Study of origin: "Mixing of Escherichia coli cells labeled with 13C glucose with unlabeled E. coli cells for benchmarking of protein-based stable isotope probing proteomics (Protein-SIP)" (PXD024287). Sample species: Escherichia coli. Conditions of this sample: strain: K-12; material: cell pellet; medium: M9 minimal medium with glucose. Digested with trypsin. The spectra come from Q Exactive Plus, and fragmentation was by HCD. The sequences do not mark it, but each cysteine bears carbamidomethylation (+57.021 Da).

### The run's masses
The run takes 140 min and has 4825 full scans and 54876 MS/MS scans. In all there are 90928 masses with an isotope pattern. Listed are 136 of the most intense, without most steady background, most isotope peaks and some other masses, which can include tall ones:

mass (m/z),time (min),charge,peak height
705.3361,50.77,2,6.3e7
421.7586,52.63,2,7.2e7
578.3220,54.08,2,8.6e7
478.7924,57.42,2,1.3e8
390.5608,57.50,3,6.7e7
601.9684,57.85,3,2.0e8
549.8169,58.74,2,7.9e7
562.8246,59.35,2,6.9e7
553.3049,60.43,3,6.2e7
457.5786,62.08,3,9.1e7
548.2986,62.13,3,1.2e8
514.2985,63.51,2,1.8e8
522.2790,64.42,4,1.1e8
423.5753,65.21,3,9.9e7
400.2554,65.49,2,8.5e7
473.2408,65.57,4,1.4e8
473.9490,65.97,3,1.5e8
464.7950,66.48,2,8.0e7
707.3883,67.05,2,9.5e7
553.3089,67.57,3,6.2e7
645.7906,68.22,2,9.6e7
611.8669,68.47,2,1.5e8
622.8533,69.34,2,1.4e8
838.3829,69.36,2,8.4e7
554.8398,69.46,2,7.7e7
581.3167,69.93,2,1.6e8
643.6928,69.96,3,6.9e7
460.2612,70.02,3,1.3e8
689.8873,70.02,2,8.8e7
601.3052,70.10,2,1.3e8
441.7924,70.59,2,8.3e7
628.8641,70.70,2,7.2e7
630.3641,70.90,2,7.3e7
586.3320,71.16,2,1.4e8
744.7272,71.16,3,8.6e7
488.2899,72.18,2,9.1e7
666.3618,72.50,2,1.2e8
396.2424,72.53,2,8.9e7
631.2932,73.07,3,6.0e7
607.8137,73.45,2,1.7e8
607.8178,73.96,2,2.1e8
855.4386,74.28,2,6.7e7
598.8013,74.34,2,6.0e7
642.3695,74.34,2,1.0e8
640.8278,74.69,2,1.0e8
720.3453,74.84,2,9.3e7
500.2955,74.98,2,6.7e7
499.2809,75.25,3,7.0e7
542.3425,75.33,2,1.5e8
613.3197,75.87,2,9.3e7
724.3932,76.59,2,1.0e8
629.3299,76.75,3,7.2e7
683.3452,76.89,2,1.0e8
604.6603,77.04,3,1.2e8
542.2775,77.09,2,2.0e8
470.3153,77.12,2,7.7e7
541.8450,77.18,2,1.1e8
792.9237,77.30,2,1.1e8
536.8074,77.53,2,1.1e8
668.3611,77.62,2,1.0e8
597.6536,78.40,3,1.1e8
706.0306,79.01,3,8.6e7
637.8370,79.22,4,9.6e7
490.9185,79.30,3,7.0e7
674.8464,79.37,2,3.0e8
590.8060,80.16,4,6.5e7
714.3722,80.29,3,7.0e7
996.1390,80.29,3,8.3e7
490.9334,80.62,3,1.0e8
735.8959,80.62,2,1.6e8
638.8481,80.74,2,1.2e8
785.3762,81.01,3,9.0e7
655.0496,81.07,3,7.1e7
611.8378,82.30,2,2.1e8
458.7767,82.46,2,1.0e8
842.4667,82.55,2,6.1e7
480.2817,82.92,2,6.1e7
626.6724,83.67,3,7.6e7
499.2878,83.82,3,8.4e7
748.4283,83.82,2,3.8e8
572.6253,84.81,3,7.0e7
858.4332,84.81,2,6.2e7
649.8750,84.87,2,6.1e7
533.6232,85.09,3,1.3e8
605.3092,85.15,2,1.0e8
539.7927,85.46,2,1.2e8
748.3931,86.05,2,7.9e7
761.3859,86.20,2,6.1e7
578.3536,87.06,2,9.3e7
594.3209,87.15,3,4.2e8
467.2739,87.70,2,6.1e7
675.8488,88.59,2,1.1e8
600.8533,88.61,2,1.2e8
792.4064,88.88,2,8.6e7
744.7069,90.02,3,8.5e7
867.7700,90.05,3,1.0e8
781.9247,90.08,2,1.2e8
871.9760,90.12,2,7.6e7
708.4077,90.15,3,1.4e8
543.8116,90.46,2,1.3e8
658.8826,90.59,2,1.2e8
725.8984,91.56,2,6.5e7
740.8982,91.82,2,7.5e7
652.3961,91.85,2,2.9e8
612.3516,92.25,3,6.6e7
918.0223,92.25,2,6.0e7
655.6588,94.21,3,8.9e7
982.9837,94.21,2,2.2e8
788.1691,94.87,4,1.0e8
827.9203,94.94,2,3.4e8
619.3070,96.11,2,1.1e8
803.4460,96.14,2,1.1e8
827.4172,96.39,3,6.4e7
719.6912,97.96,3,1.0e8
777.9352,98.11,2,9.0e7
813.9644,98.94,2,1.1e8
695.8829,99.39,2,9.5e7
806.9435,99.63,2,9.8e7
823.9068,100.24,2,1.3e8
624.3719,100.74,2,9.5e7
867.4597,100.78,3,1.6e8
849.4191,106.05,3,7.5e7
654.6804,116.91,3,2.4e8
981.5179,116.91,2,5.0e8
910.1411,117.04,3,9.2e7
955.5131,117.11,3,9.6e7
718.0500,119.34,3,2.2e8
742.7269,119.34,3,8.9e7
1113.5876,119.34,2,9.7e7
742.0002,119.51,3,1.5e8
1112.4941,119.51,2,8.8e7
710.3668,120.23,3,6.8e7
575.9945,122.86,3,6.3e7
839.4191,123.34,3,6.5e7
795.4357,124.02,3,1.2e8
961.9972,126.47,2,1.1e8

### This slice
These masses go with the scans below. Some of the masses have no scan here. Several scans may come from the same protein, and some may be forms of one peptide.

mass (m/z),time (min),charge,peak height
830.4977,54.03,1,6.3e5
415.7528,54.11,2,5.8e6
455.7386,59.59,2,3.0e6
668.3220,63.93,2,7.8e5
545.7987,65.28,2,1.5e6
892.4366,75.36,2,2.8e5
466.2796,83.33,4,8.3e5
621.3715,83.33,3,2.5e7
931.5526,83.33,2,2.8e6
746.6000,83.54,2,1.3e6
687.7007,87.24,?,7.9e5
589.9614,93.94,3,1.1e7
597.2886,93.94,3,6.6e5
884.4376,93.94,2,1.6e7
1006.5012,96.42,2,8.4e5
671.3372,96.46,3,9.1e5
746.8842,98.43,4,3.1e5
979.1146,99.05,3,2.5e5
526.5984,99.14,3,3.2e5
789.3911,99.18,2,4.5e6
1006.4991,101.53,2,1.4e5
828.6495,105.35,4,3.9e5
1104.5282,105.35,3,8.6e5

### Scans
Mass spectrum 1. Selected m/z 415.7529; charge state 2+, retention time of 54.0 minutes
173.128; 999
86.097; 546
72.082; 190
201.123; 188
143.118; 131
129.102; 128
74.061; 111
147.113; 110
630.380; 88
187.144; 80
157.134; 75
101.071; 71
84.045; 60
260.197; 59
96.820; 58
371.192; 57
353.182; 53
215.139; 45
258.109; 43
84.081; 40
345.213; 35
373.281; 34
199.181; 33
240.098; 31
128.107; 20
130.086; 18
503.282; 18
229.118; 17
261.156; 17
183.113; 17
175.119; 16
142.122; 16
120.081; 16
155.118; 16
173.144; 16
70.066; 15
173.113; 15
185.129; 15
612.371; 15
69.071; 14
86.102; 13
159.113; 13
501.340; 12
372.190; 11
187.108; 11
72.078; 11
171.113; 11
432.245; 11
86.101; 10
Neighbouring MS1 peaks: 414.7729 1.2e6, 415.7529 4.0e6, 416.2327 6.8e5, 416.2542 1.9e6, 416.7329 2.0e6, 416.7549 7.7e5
Peptide matches:
1. TVEQLLK [secure]
Protein: NAD(P) transhydrogenase subunit alpha (pntA, P07001)
Peak identities: y1 at 147.113 | y2 at 260.197 | y3 at 373.281 | y4 at 501.340 | y5 at 630.380 | b2 at 201.123 | y1-H2O at 129.102 | y1-NH3 at 130.086 | y5-H2O at 612.371 | b2-H2O at 183.113 | a1 at 74.061 | a2 at 173.128 | int(VE) at 229.118 | int(EQ-H2O) at 240.098 | int(EQ) at 258.109 | int(EQL-H2O) at 353.182 | int(EQL) at 371.192 | Imm-V at 72.082 | Imm-E-H2O at 84.045 | Imm-K-NH3 at 84.081 | Imm-L/I at 86.097 | Imm-Q at 101.071

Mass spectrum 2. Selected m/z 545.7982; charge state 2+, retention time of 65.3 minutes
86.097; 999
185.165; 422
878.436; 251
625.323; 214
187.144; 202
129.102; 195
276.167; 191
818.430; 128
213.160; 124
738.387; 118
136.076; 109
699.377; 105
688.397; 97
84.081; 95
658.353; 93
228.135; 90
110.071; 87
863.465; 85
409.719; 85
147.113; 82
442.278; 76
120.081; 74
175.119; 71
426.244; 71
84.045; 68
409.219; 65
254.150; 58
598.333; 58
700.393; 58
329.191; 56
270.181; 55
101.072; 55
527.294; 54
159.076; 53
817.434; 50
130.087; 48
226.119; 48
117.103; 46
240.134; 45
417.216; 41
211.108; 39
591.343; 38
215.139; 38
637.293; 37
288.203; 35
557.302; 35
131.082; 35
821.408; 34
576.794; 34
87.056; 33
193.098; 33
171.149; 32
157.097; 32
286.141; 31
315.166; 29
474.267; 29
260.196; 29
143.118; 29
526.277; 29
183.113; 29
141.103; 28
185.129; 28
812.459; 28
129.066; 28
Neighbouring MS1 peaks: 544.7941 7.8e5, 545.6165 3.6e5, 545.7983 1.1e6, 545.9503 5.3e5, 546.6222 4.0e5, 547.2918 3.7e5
Peptide matches:
1. VIGYTDLPGR [secure]
Protein: NAD(P) transhydrogenase subunit alpha (pntA, P07001)
Peak identities: y1 at 175.119 | y3 at 329.191 | y4 at 442.278 | y5 at 557.302 | y6 at 658.353 | y7 at 821.408 | y8 at 878.436 | b2 at 213.160 | b3 at 270.181 | a2 at 185.165 | Imm-L/I at 86.097 | Imm-Y at 136.076

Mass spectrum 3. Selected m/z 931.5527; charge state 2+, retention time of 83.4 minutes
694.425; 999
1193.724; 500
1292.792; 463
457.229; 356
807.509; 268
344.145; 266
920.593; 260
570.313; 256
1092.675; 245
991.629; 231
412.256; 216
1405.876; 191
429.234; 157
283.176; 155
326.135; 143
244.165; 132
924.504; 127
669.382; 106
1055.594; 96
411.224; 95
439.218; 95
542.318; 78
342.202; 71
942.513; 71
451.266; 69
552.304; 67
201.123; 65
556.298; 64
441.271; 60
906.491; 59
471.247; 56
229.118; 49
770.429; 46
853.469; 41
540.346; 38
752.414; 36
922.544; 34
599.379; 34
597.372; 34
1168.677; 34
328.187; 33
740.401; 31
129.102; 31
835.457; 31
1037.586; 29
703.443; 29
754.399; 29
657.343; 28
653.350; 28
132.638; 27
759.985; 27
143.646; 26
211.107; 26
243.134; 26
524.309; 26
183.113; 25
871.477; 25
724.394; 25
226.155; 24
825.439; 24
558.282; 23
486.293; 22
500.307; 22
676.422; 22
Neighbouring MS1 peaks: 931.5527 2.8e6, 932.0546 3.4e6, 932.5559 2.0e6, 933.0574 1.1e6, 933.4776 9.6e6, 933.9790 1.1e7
Peptide matches:
1. EVDIIVTTALIPGKPAPK [secure]
Protein: NAD(P) transhydrogenase subunit alpha (pntA, P07001)
Peak identities: y2 at 244.165 | y4 at 412.256 | y5 at 540.346 | y6 at 597.372 | y7 at 694.425 | y8 at 807.509 | y9 at 920.593 | y10 at 991.629 | y11 at 1092.675 | y12 at 1193.724 | y13 at 1292.792 | y14 at 1405.876 | y14++ at 703.443 | y15++ at 759.985 | b2 at 229.118 | b3 at 344.145 | b4 at 457.229 | b5 at 570.313 | b6 at 669.382 | b7 at 770.429 | b8 at 871.477 | b9 at 942.513 | b10 at 1055.594 | b11 at 1168.677 | y1-H2O at 129.102 | y2-H2O at 226.155 | b2-H2O at 211.107 | b3-H2O at 326.135 | b4-H2O at 439.218 | b5-H2O at 552.304 | b7-H2O at 752.414 | b8-H2O at 853.469 | b9-H2O at 924.504 | b10-H2O at 1037.586 | a2 at 201.123 | a4 at 429.234 | a5 at 542.318 | precursor-H2O++ at 922.544 | int(PGK) at 283.176 | int(VDI) at 328.187 | int(DII) at 342.202 | int(VDII) at 441.271 | int(PGKPA) at 451.266

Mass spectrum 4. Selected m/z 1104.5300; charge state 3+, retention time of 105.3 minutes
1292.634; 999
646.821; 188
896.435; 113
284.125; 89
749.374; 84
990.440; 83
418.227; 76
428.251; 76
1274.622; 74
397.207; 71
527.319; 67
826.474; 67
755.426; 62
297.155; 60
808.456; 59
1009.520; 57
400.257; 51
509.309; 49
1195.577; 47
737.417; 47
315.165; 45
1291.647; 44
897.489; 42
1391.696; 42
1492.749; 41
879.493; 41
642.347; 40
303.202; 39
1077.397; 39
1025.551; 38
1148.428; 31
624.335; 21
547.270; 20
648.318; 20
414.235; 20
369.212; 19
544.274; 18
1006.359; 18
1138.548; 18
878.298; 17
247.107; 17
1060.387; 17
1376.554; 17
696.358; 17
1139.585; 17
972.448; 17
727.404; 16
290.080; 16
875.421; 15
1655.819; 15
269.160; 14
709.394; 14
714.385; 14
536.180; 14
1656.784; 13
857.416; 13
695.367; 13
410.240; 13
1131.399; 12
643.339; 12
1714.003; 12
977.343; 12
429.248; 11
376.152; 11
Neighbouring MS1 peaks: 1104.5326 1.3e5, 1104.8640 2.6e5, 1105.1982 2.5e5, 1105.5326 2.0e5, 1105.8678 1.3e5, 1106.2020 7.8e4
Peptide matches:
1. AGSVIVDLAAQNGGNCEYTVPGEIFTTEN(+0.98)GVK [secure]
Protein: NAD(P) transhydrogenase subunit alpha (pntA, P07001)
Peak identities: y3 at 303.202 | y4 at 418.227 | y5 at 547.270 | y6 at 648.318 | y7 at 749.374 | y8 at 896.435 | y9 at 1009.520 | y10 at 1138.548 | y11 at 1195.577 | y12 at 1292.634 | y12++ at 646.821 | y13 at 1391.696 | y13++ at 696.358 | y14 at 1492.749 | y15 at 1655.819 | b4 at 315.165 | b5 at 428.251 | b6 at 527.319 | b7 at 642.347 | b8 at 755.426 | b9 at 826.474 | b10 at 897.489 | b11 at 1025.551 | b12 at 1139.585 | b17 at 1656.784 | y12-H2O at 1274.622 | b4-H2O at 297.155 | b5-H2O at 410.240 | b6-H2O at 509.309 | b7-H2O at 624.335 | b8-H2O at 737.417 | b9-H2O at 808.456 | b10-H2O at 879.493 | a5 at 400.257 | int(PGE) at 284.125 | int(CE) at 290.080 | int(PGEI) at 397.207 | int(PGEIF) at 544.274

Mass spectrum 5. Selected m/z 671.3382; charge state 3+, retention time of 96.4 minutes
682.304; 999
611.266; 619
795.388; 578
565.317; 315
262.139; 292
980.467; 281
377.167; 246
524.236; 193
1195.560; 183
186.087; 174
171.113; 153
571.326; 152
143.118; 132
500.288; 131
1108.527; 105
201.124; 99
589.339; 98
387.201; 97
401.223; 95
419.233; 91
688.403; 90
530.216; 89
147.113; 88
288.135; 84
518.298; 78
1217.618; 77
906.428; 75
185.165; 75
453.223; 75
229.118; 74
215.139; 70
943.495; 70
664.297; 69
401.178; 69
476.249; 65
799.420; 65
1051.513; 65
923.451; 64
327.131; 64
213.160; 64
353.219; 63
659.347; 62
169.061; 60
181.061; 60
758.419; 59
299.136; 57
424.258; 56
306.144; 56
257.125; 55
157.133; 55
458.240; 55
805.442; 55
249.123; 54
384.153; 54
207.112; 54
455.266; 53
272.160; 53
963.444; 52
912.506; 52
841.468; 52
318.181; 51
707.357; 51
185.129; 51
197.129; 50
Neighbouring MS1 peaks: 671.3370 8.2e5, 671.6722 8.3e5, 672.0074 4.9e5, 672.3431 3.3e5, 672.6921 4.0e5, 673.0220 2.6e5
Peptide matches:
1. LGFTVAVESGAGQLASFDDK [secure]
Protein: NAD(P) transhydrogenase subunit alpha (pntA, P07001)
Peak identities: y1 at 147.113 | y2 at 262.139 | y3 at 377.167 | y4 at 524.236 | y5 at 611.266 | y6 at 682.304 | y7 at 795.388 | y8 at 923.451 | y9 at 980.467 | y10 at 1051.513 | y11 at 1108.527 | y12 at 1195.560 | b2 at 171.113 | b3 at 318.181 | b4 at 419.233 | b5 at 518.298 | b6 at 589.339 | b7 at 688.403 | b13 at 1217.618 | y6-H2O at 664.297 | y8-NH3 at 906.428 | y8-H2O++ at 453.223 | y9-NH3 at 963.444 | b4-H2O at 401.223 | b5-H2O at 500.288 | b6-H2O at 571.326 | b10-H2O at 943.495 | a2 at 143.118 | int(LA-CO) at 157.133 | int(LA) at 185.129 | int(GQ) at 186.087 | int(TV) at 201.124 | int(VE) at 229.118 | int(FT) at 249.123 | int(AGQ) at 257.125 | int(TVA) at 272.160 | int(GFT-H2O) at 288.135 | int(GFT) at 306.144

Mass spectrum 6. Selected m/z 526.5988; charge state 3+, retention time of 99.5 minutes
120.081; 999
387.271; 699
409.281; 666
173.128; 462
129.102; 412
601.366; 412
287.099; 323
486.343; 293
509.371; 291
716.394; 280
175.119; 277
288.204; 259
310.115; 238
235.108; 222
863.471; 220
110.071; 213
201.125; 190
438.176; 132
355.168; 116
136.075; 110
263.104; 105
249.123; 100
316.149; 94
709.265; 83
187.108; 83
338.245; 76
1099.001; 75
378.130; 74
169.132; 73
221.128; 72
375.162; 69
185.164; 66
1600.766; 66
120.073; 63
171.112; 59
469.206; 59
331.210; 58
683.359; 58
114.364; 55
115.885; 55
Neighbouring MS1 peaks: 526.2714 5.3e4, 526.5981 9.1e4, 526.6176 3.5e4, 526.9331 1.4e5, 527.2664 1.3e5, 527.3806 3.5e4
Peptide matches:
1. DGNITVDFDDVVIR [secure]
Protein: NAD(P) transhydrogenase subunit alpha (pntA, P07001)
Peak identities: y1 at 175.119 | y2 at 288.204 | y3 at 387.271 | y4 at 486.343 | y5 at 601.366 | y6 at 716.394 | y7 at 863.471 | b3 at 287.099 | int(TV-CO) at 173.128 | int(TV) at 201.125 | int(DF-CO) at 235.108 | int(DF) at 263.104 | int(TVD) at 316.149 | int(DFD) at 378.130 | Imm-F at 120.081

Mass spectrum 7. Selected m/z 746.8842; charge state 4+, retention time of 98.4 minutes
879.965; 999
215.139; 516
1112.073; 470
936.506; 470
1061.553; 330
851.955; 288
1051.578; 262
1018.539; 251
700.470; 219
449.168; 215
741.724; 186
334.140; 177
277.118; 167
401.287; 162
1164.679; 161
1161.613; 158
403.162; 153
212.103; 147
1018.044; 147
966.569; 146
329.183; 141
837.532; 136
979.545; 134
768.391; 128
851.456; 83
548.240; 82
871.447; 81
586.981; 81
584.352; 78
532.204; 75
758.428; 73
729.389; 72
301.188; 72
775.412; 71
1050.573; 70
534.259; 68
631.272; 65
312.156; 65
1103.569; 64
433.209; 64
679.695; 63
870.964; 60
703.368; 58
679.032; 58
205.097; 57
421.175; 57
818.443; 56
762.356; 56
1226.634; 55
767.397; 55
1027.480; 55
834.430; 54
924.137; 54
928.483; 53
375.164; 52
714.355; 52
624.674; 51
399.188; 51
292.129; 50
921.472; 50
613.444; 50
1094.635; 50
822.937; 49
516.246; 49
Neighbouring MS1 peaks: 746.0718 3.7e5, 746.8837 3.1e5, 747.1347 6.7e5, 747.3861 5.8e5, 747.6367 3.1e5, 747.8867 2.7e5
Peptide matches: no reliable match

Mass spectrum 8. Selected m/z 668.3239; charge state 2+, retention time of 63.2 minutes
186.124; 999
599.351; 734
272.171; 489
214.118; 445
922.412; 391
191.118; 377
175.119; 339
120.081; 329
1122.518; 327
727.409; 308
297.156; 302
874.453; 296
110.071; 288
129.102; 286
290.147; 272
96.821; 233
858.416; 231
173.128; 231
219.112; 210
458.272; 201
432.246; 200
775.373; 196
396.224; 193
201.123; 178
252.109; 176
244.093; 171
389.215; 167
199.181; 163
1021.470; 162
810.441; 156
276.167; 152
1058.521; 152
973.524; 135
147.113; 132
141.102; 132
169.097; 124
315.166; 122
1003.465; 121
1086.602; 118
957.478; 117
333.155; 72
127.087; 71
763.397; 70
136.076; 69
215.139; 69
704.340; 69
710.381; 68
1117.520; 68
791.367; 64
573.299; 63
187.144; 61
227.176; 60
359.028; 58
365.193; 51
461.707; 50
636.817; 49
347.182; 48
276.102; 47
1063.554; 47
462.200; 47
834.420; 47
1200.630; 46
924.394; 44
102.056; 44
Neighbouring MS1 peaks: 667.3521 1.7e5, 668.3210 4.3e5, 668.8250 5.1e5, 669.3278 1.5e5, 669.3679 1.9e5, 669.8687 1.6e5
Peptide matches:
1. NVTVM(+15.99)AMDSVPR [secure]
Protein: NAD(P) transhydrogenase subunit alpha (pntA, P07001)
Peak identities: y1 at 175.119 | y2 at 272.171 | y4 at 458.272 | y5 at 573.299 | y6 at 704.340 | y7 at 775.373 | y8 at 922.412 | y8++ at 461.707 | y9 at 1021.470 | y10 at 1122.518 | b2 at 214.118 | b3 at 315.166 | y8-CH4SO at 858.416 | y9-CH4SO at 957.478 | y9-H2O at 1003.465 | y10-CH4SO at 1058.521 | b3-H2O at 297.156 | b4-H2O at 396.224 | a2 at 186.124

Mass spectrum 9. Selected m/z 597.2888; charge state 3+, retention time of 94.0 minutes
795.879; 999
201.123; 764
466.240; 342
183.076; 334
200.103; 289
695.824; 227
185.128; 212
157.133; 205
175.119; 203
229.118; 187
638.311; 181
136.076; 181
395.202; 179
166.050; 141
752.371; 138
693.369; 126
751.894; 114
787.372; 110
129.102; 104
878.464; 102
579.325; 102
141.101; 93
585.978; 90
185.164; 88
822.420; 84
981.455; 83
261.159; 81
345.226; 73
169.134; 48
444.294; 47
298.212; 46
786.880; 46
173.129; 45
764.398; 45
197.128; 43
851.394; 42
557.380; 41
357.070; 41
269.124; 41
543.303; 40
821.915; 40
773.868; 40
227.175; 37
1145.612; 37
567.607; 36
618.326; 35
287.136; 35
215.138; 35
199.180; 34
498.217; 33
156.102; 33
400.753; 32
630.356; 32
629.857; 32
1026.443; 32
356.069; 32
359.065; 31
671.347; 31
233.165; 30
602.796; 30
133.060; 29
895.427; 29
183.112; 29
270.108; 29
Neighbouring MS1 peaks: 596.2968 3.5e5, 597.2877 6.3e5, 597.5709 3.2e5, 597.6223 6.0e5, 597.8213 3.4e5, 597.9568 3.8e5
Peptide matches: not identified

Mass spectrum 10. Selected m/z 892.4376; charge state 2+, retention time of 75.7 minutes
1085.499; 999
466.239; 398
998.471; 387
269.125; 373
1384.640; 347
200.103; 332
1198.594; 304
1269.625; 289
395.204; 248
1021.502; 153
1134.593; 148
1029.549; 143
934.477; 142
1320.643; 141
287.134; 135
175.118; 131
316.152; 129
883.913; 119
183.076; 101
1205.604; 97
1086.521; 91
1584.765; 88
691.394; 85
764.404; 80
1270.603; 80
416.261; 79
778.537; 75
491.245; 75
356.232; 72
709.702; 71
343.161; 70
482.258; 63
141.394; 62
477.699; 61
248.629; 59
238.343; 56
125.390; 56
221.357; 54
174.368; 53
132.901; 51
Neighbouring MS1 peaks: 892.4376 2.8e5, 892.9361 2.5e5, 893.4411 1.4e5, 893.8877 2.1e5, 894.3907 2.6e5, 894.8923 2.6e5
Peptide matches:
1. AQSLDALSSM(+15.99)ANIAGYR [secure]
Protein: NAD(P) transhydrogenase subunit alpha (pntA, P07001)
Peak identities: y1 at 175.118 | y3 at 395.204 | y4 at 466.239 | y7 at 764.404 | y9 at 998.471 | y10 at 1085.499 | y11 at 1198.594 | y12 at 1269.625 | y13 at 1384.640 | y15 at 1584.765 | b2 at 200.103 | b3 at 287.134 | y9-CH4SO at 934.477 | y10-CH4SO at 1021.502 | y11-CH4SO at 1134.593 | y13-CH4SO at 1320.643 | b2-NH3 at 183.076 | b3-H2O at 269.125 | precursor-NH3++ at 883.913 | int(SLD) at 316.152

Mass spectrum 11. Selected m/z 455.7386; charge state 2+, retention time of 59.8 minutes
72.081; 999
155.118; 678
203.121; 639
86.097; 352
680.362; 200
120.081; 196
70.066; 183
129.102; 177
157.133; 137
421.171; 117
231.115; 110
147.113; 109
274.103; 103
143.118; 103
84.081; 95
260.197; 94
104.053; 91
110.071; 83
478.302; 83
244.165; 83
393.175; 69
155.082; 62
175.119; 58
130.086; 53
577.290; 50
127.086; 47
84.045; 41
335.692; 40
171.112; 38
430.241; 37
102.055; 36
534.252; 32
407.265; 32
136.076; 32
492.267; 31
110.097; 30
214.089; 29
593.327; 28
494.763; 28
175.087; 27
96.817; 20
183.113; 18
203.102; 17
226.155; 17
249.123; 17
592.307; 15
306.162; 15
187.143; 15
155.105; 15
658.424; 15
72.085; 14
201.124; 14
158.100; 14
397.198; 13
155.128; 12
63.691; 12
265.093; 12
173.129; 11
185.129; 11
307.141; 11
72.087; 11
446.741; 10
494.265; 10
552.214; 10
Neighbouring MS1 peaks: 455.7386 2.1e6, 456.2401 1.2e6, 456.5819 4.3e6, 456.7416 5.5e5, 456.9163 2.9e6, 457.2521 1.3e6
Peptide matches:
1. VMSDAFIK [secure]
Protein: NAD(P) transhydrogenase subunit alpha (pntA, P07001)
Peak identities: y1 at 147.113 | y2 at 260.197 | y3 at 407.265 | y4 at 478.302 | y5 at 593.327 | y6 at 680.362 | b2 at 231.115 | y1-H2O at 129.102 | y1-NH3 at 130.086 | y7-H2O++ at 397.198 | a2 at 203.121 | int(SDA) at 274.103 | int(SDAF) at 421.171 | Imm-V at 72.081 | Imm-K-NH3 at 84.081 | Imm-L/I at 86.097 | Imm-M at 104.053 | Imm-F at 120.081

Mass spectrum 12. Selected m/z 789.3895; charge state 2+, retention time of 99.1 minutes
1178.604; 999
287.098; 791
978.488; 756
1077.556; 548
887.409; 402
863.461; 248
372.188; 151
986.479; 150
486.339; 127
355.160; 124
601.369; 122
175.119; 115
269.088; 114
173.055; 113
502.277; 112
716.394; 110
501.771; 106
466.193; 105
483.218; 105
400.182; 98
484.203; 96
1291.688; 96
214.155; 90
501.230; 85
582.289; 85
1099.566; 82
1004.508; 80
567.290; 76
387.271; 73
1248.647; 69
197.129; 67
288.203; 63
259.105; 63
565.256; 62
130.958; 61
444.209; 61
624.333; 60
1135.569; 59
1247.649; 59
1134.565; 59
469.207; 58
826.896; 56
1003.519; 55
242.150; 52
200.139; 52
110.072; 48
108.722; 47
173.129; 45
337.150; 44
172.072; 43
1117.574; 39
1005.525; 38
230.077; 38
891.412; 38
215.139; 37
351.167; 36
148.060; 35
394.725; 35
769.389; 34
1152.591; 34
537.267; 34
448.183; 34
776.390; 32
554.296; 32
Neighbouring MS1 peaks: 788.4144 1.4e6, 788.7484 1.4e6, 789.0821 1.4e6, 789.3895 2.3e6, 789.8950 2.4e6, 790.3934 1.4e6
The same neutral mass as scan 6, in a different charge state and at about the same time. Shared peaks include that scan's b3, y1, y2, y3, y4, y5, y6 and y7.
Peptide matches:
1. DGNITVDFDDVVIR [probable]
Protein: NAD(P) transhydrogenase subunit alpha (pntA, P07001)
Peak identities: y1 at 175.119 | y2 at 288.203 | y3 at 387.271 | y4 at 486.339 | y5 at 601.369 | y6 at 716.394 | y7 at 863.461 | y8 at 978.488 | y9 at 1077.556 | y10 at 1178.604 | y11 at 1291.688 | b2 at 173.055 | b3 at 287.098 | b4 at 400.182 | b5 at 501.230 | b3-H2O at 269.088 | b5-H2O at 483.218 | b5-NH3 at 484.203 | b6-H2O at 582.289 | a3 at 259.105 | a4 at 372.188 | int(GN) at 172.072 | int(IT-H2O) at 197.129 | int(IT) at 215.139

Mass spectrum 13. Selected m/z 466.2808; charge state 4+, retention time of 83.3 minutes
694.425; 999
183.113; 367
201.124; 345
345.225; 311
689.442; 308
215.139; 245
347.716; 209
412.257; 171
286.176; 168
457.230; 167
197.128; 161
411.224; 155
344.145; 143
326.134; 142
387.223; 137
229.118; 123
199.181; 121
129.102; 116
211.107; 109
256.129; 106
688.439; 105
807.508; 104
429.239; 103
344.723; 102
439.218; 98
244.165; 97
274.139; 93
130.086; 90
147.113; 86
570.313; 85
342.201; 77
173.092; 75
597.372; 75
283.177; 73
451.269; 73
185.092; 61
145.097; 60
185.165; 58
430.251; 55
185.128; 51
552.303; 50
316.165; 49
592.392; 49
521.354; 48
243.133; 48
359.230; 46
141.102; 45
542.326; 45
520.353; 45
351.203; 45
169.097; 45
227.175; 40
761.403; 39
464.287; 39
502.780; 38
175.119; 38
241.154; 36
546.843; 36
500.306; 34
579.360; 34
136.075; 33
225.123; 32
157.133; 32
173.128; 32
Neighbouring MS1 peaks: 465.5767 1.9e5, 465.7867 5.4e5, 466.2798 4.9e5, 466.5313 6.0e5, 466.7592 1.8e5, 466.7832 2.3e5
The same neutral mass as scan 3, in a different charge state and at about the same time. Recurring here: scan 3's b3, b4, b5, y2, y4, y6, y7 and y8.
Peptide matches:
1. EVDIIVTTALIPGKPAPK [secure]
Protein: NAD(P) transhydrogenase subunit alpha (pntA, P07001)
Peak identities: y1 at 147.113 | y2 at 244.165 | y4 at 412.257 | y6 at 597.372 | y7 at 694.425 | y7++ at 347.716 | y8 at 807.508 | y11++ at 546.843 | b2 at 229.118 | b3 at 344.145 | b4 at 457.230 | b5 at 570.313 | y1-H2O at 129.102 | y1-NH3 at 130.086 | b2-H2O at 211.107 | b3-H2O at 326.134 | b4-H2O at 439.218 | b5-H2O at 552.303 | a2 at 201.124 | int(PA-CO) at 141.102 | int(TA-CO) at 145.097 | int(AL-CO) at 157.133 | int(PA) at 169.097 | int(TA) at 173.092 | int(AL) at 185.128 | int(II-CO) at 199.181 | int(II) at 227.175 | int(TTA-H2O) at 256.129 | int(TTA) at 274.139 | int(PGK) at 283.177 | int(TAL) at 286.176 | int(DII) at 342.201 | int(TTAL) at 387.223 | int(PGKPA) at 451.269

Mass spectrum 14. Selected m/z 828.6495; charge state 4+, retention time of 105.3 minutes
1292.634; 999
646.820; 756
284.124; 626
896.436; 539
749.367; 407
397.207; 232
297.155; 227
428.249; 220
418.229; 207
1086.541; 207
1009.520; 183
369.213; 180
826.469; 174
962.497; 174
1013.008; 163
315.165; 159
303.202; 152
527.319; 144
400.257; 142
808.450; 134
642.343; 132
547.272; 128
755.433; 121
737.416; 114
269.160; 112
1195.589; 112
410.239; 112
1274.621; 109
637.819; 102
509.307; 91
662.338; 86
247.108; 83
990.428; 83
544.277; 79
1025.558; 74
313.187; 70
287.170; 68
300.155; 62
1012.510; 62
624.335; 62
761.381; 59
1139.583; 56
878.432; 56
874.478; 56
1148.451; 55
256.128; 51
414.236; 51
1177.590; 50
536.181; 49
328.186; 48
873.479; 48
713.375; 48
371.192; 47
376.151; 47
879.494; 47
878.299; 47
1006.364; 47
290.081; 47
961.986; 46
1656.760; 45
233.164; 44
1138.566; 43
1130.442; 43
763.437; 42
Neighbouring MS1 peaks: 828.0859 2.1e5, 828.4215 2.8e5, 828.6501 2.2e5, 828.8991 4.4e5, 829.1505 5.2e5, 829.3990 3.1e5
The same neutral mass as scan 4, in a different charge state and at about the same time. The peaks in common include that scan's y5, y7, y8, y9, y10, y11, y12 and y12++.
Peptide matches:
1. AGSVIVDLAAQNGGNCEYTVPGEIFTTEN(+0.98)GVK [secure]
Protein: NAD(P) transhydrogenase subunit alpha (pntA, P07001)
Peak identities: y3 at 303.202 | y4 at 418.229 | y5 at 547.272 | y7 at 749.367 | y8 at 896.436 | y9 at 1009.520 | y10 at 1138.566 | y11 at 1195.589 | y12 at 1292.634 | y12++ at 646.820 | b4 at 315.165 | b5 at 428.249 | b6 at 527.319 | b7 at 642.343 | b8 at 755.433 | b9 at 826.469 | b11 at 1025.558 | b17 at 1656.760 | y8-H2O at 878.432 | y12-H2O at 1274.621 | y12-H2O++ at 637.819 | b4-H2O at 297.155 | b5-H2O at 410.239 | b6-H2O at 509.307 | b7-H2O at 624.335 | b8-H2O at 737.416 | b9-H2O at 808.450 | b10-H2O at 879.494 | a4 at 287.170 | a5 at 400.257 | int(PGE) at 284.124 | int(CE) at 290.081 | int(DLA) at 300.155 | int(IVD) at 328.186 | int(DLAA) at 371.192 | int(PGEI) at 397.207 | int(PGEIF) at 544.277

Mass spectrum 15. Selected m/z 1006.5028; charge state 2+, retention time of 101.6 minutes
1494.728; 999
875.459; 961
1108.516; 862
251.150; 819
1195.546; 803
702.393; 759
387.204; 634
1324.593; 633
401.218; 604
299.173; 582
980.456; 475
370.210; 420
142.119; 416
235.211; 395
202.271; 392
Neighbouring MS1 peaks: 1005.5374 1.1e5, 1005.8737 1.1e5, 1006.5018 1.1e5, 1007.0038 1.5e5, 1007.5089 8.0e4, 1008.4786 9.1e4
Same neutral mass as scan 5, in a different charge state, but 5 min later. The peaks in common include that scan's y9, y11 and y12.
Peptide matches:
1. LGFTVAVESGAGQLASFDDK [probable]
Protein: NAD(P) transhydrogenase subunit alpha (pntA, P07001)
Peak identities: y9 at 980.456 | y11 at 1108.516 | y12 at 1195.546 | y13 at 1324.593 | b4-H2O at 401.218

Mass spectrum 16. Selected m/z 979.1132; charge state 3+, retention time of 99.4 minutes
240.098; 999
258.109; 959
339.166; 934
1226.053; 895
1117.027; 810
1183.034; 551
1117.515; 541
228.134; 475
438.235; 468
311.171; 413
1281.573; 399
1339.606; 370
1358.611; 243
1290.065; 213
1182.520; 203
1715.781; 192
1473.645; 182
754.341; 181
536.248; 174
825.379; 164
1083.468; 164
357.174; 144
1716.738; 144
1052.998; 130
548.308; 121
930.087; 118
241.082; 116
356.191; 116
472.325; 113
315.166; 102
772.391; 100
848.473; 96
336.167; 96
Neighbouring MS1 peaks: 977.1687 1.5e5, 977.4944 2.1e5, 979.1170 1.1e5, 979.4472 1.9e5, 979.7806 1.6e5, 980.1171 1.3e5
Peptide matches:
1. EQVQSMGAEFLELDFKEEAGSGDGYAK [secure]
Protein: NAD(P) transhydrogenase subunit alpha (pntA, P07001)
Peak identities: y4 at 438.235 | y8 at 754.341 | y9 at 825.379 | y11 at 1083.468 | y13 at 1358.611 | y14 at 1473.645 | y16 at 1715.781 | y19++ at 1052.998 | y21++ at 1117.027 | y22++ at 1182.520 | y23++ at 1226.053 | y24++ at 1290.065 | y25++ at 1339.606 | b2 at 258.109 | b3 at 357.174 | y24-NH3++ at 1281.573 | b2-H2O at 240.098 | b2-NH3 at 241.082 | b3-H2O at 339.166 | b22-H2O++ at 1183.034 | int(QV) at 228.134 | int(VQS) at 315.166 | int(QVQ) at 356.191

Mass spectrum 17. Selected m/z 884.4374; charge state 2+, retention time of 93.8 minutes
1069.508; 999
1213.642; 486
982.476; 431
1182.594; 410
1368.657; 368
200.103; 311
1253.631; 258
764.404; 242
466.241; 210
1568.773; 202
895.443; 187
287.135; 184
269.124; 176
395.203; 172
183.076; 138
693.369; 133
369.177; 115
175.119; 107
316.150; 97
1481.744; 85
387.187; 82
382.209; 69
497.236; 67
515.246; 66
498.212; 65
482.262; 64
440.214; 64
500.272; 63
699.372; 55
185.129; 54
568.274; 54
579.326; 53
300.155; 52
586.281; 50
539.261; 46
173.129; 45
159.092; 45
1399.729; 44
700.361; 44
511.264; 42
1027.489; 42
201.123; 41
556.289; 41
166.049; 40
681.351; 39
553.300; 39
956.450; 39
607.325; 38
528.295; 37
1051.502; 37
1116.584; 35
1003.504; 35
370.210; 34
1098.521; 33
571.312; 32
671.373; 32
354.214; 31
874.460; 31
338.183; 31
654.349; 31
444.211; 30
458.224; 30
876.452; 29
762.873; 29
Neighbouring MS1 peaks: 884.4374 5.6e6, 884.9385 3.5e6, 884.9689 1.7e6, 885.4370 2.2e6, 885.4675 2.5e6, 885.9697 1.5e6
Against scan 10, the neutral mass is about 16.00 Da lighter. Shared peaks include scan 10's b2, b3, y1, y3, y4 and y7. Moved by the same mass: that scan's y9 to 982.476, y10 to 1069.508, y11 to 1182.594, y12 to 1253.631, y13 to 1368.657.
Peptide matches:
1. AQSLDALSSMANIAGYR [secure]
Protein: NAD(P) transhydrogenase subunit alpha (pntA, P07001)
Peak identities: y1 at 175.119 | y2 at 338.183 | y3 at 395.203 | y4 at 466.241 | y5 at 579.326 | y6 at 693.369 | y7 at 764.404 | y8 at 895.443 | y9 at 982.476 | y10 at 1069.508 | y11 at 1182.594 | y12 at 1253.631 | y13 at 1368.657 | y14 at 1481.744 | y15 at 1568.773 | b2 at 200.103 | b3 at 287.135 | b5 at 515.246 | b6 at 586.281 | b7 at 699.372 | y10-H2O at 1051.502 | b2-NH3 at 183.076 | b3-H2O at 269.124 | b4-H2O at 382.209 | b5-H2O at 497.236 | b6-H2O at 568.274 | b7-H2O at 681.351 | a7 at 671.373 | int(SL-CO) at 173.129 | int(AL) at 185.129 | int(SL) at 201.123 | int(LDA) at 300.155 | int(SLD) at 316.150 | int(ANIA) at 370.210 | int(SLDA) at 387.187 | int(QSLD) at 444.211

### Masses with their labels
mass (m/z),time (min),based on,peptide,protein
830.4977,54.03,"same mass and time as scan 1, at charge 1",TVEQLLK,pntA
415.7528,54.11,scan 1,TVEQLLK,pntA
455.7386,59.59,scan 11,VMSDAFIK,pntA
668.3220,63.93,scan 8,NVTVM(+15.99)AMDSVPR,pntA
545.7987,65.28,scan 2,VIGYTDLPGR,pntA
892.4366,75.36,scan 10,AQSLDALSSM(+15.99)ANIAGYR,pntA
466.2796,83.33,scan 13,EVDIIVTTALIPGKPAPK,pntA
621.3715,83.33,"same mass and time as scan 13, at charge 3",EVDIIVTTALIPGKPAPK,pntA
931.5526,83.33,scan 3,EVDIIVTTALIPGKPAPK,pntA
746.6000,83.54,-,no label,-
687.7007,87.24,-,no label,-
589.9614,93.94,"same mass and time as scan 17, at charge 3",AQSLDALSSMANIAGYR,pntA
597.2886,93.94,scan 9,no label,-
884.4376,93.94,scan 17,AQSLDALSSMANIAGYR,pntA
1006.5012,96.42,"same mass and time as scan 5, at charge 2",LGFTVAVESGAGQLASFDDK,pntA
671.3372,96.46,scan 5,LGFTVAVESGAGQLASFDDK,pntA
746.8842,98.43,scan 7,no label,-
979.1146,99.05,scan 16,EQVQSMGAEFLELDFKEEAGSGDGYAK,pntA
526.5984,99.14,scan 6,DGNITVDFDDVVIR,pntA
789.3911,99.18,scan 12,DGNITVDFDDVVIR,pntA
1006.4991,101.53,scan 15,LGFTVAVESGAGQLASFDDK,pntA
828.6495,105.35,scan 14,AGSVIVDLAAQNGGNCEYTVPGEIFTTEN(+0.98)GVK,pntA
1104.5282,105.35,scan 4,AGSVIVDLAAQNGGNCEYTVPGEIFTTEN(+0.98)GVK,pntA

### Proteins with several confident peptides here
- Scans 1, 2, 3, 4, 5, 6, 8, 10, 11, 12, 13, 14, 15, 16 and 17: 10 peptides of NAD(P) transhydrogenase subunit alpha (pntA, P07001). These scans cover residues 22-48, 109-120, 124-140, 202-236, 248-265, 277-318 and 343-356 of its 510 residues.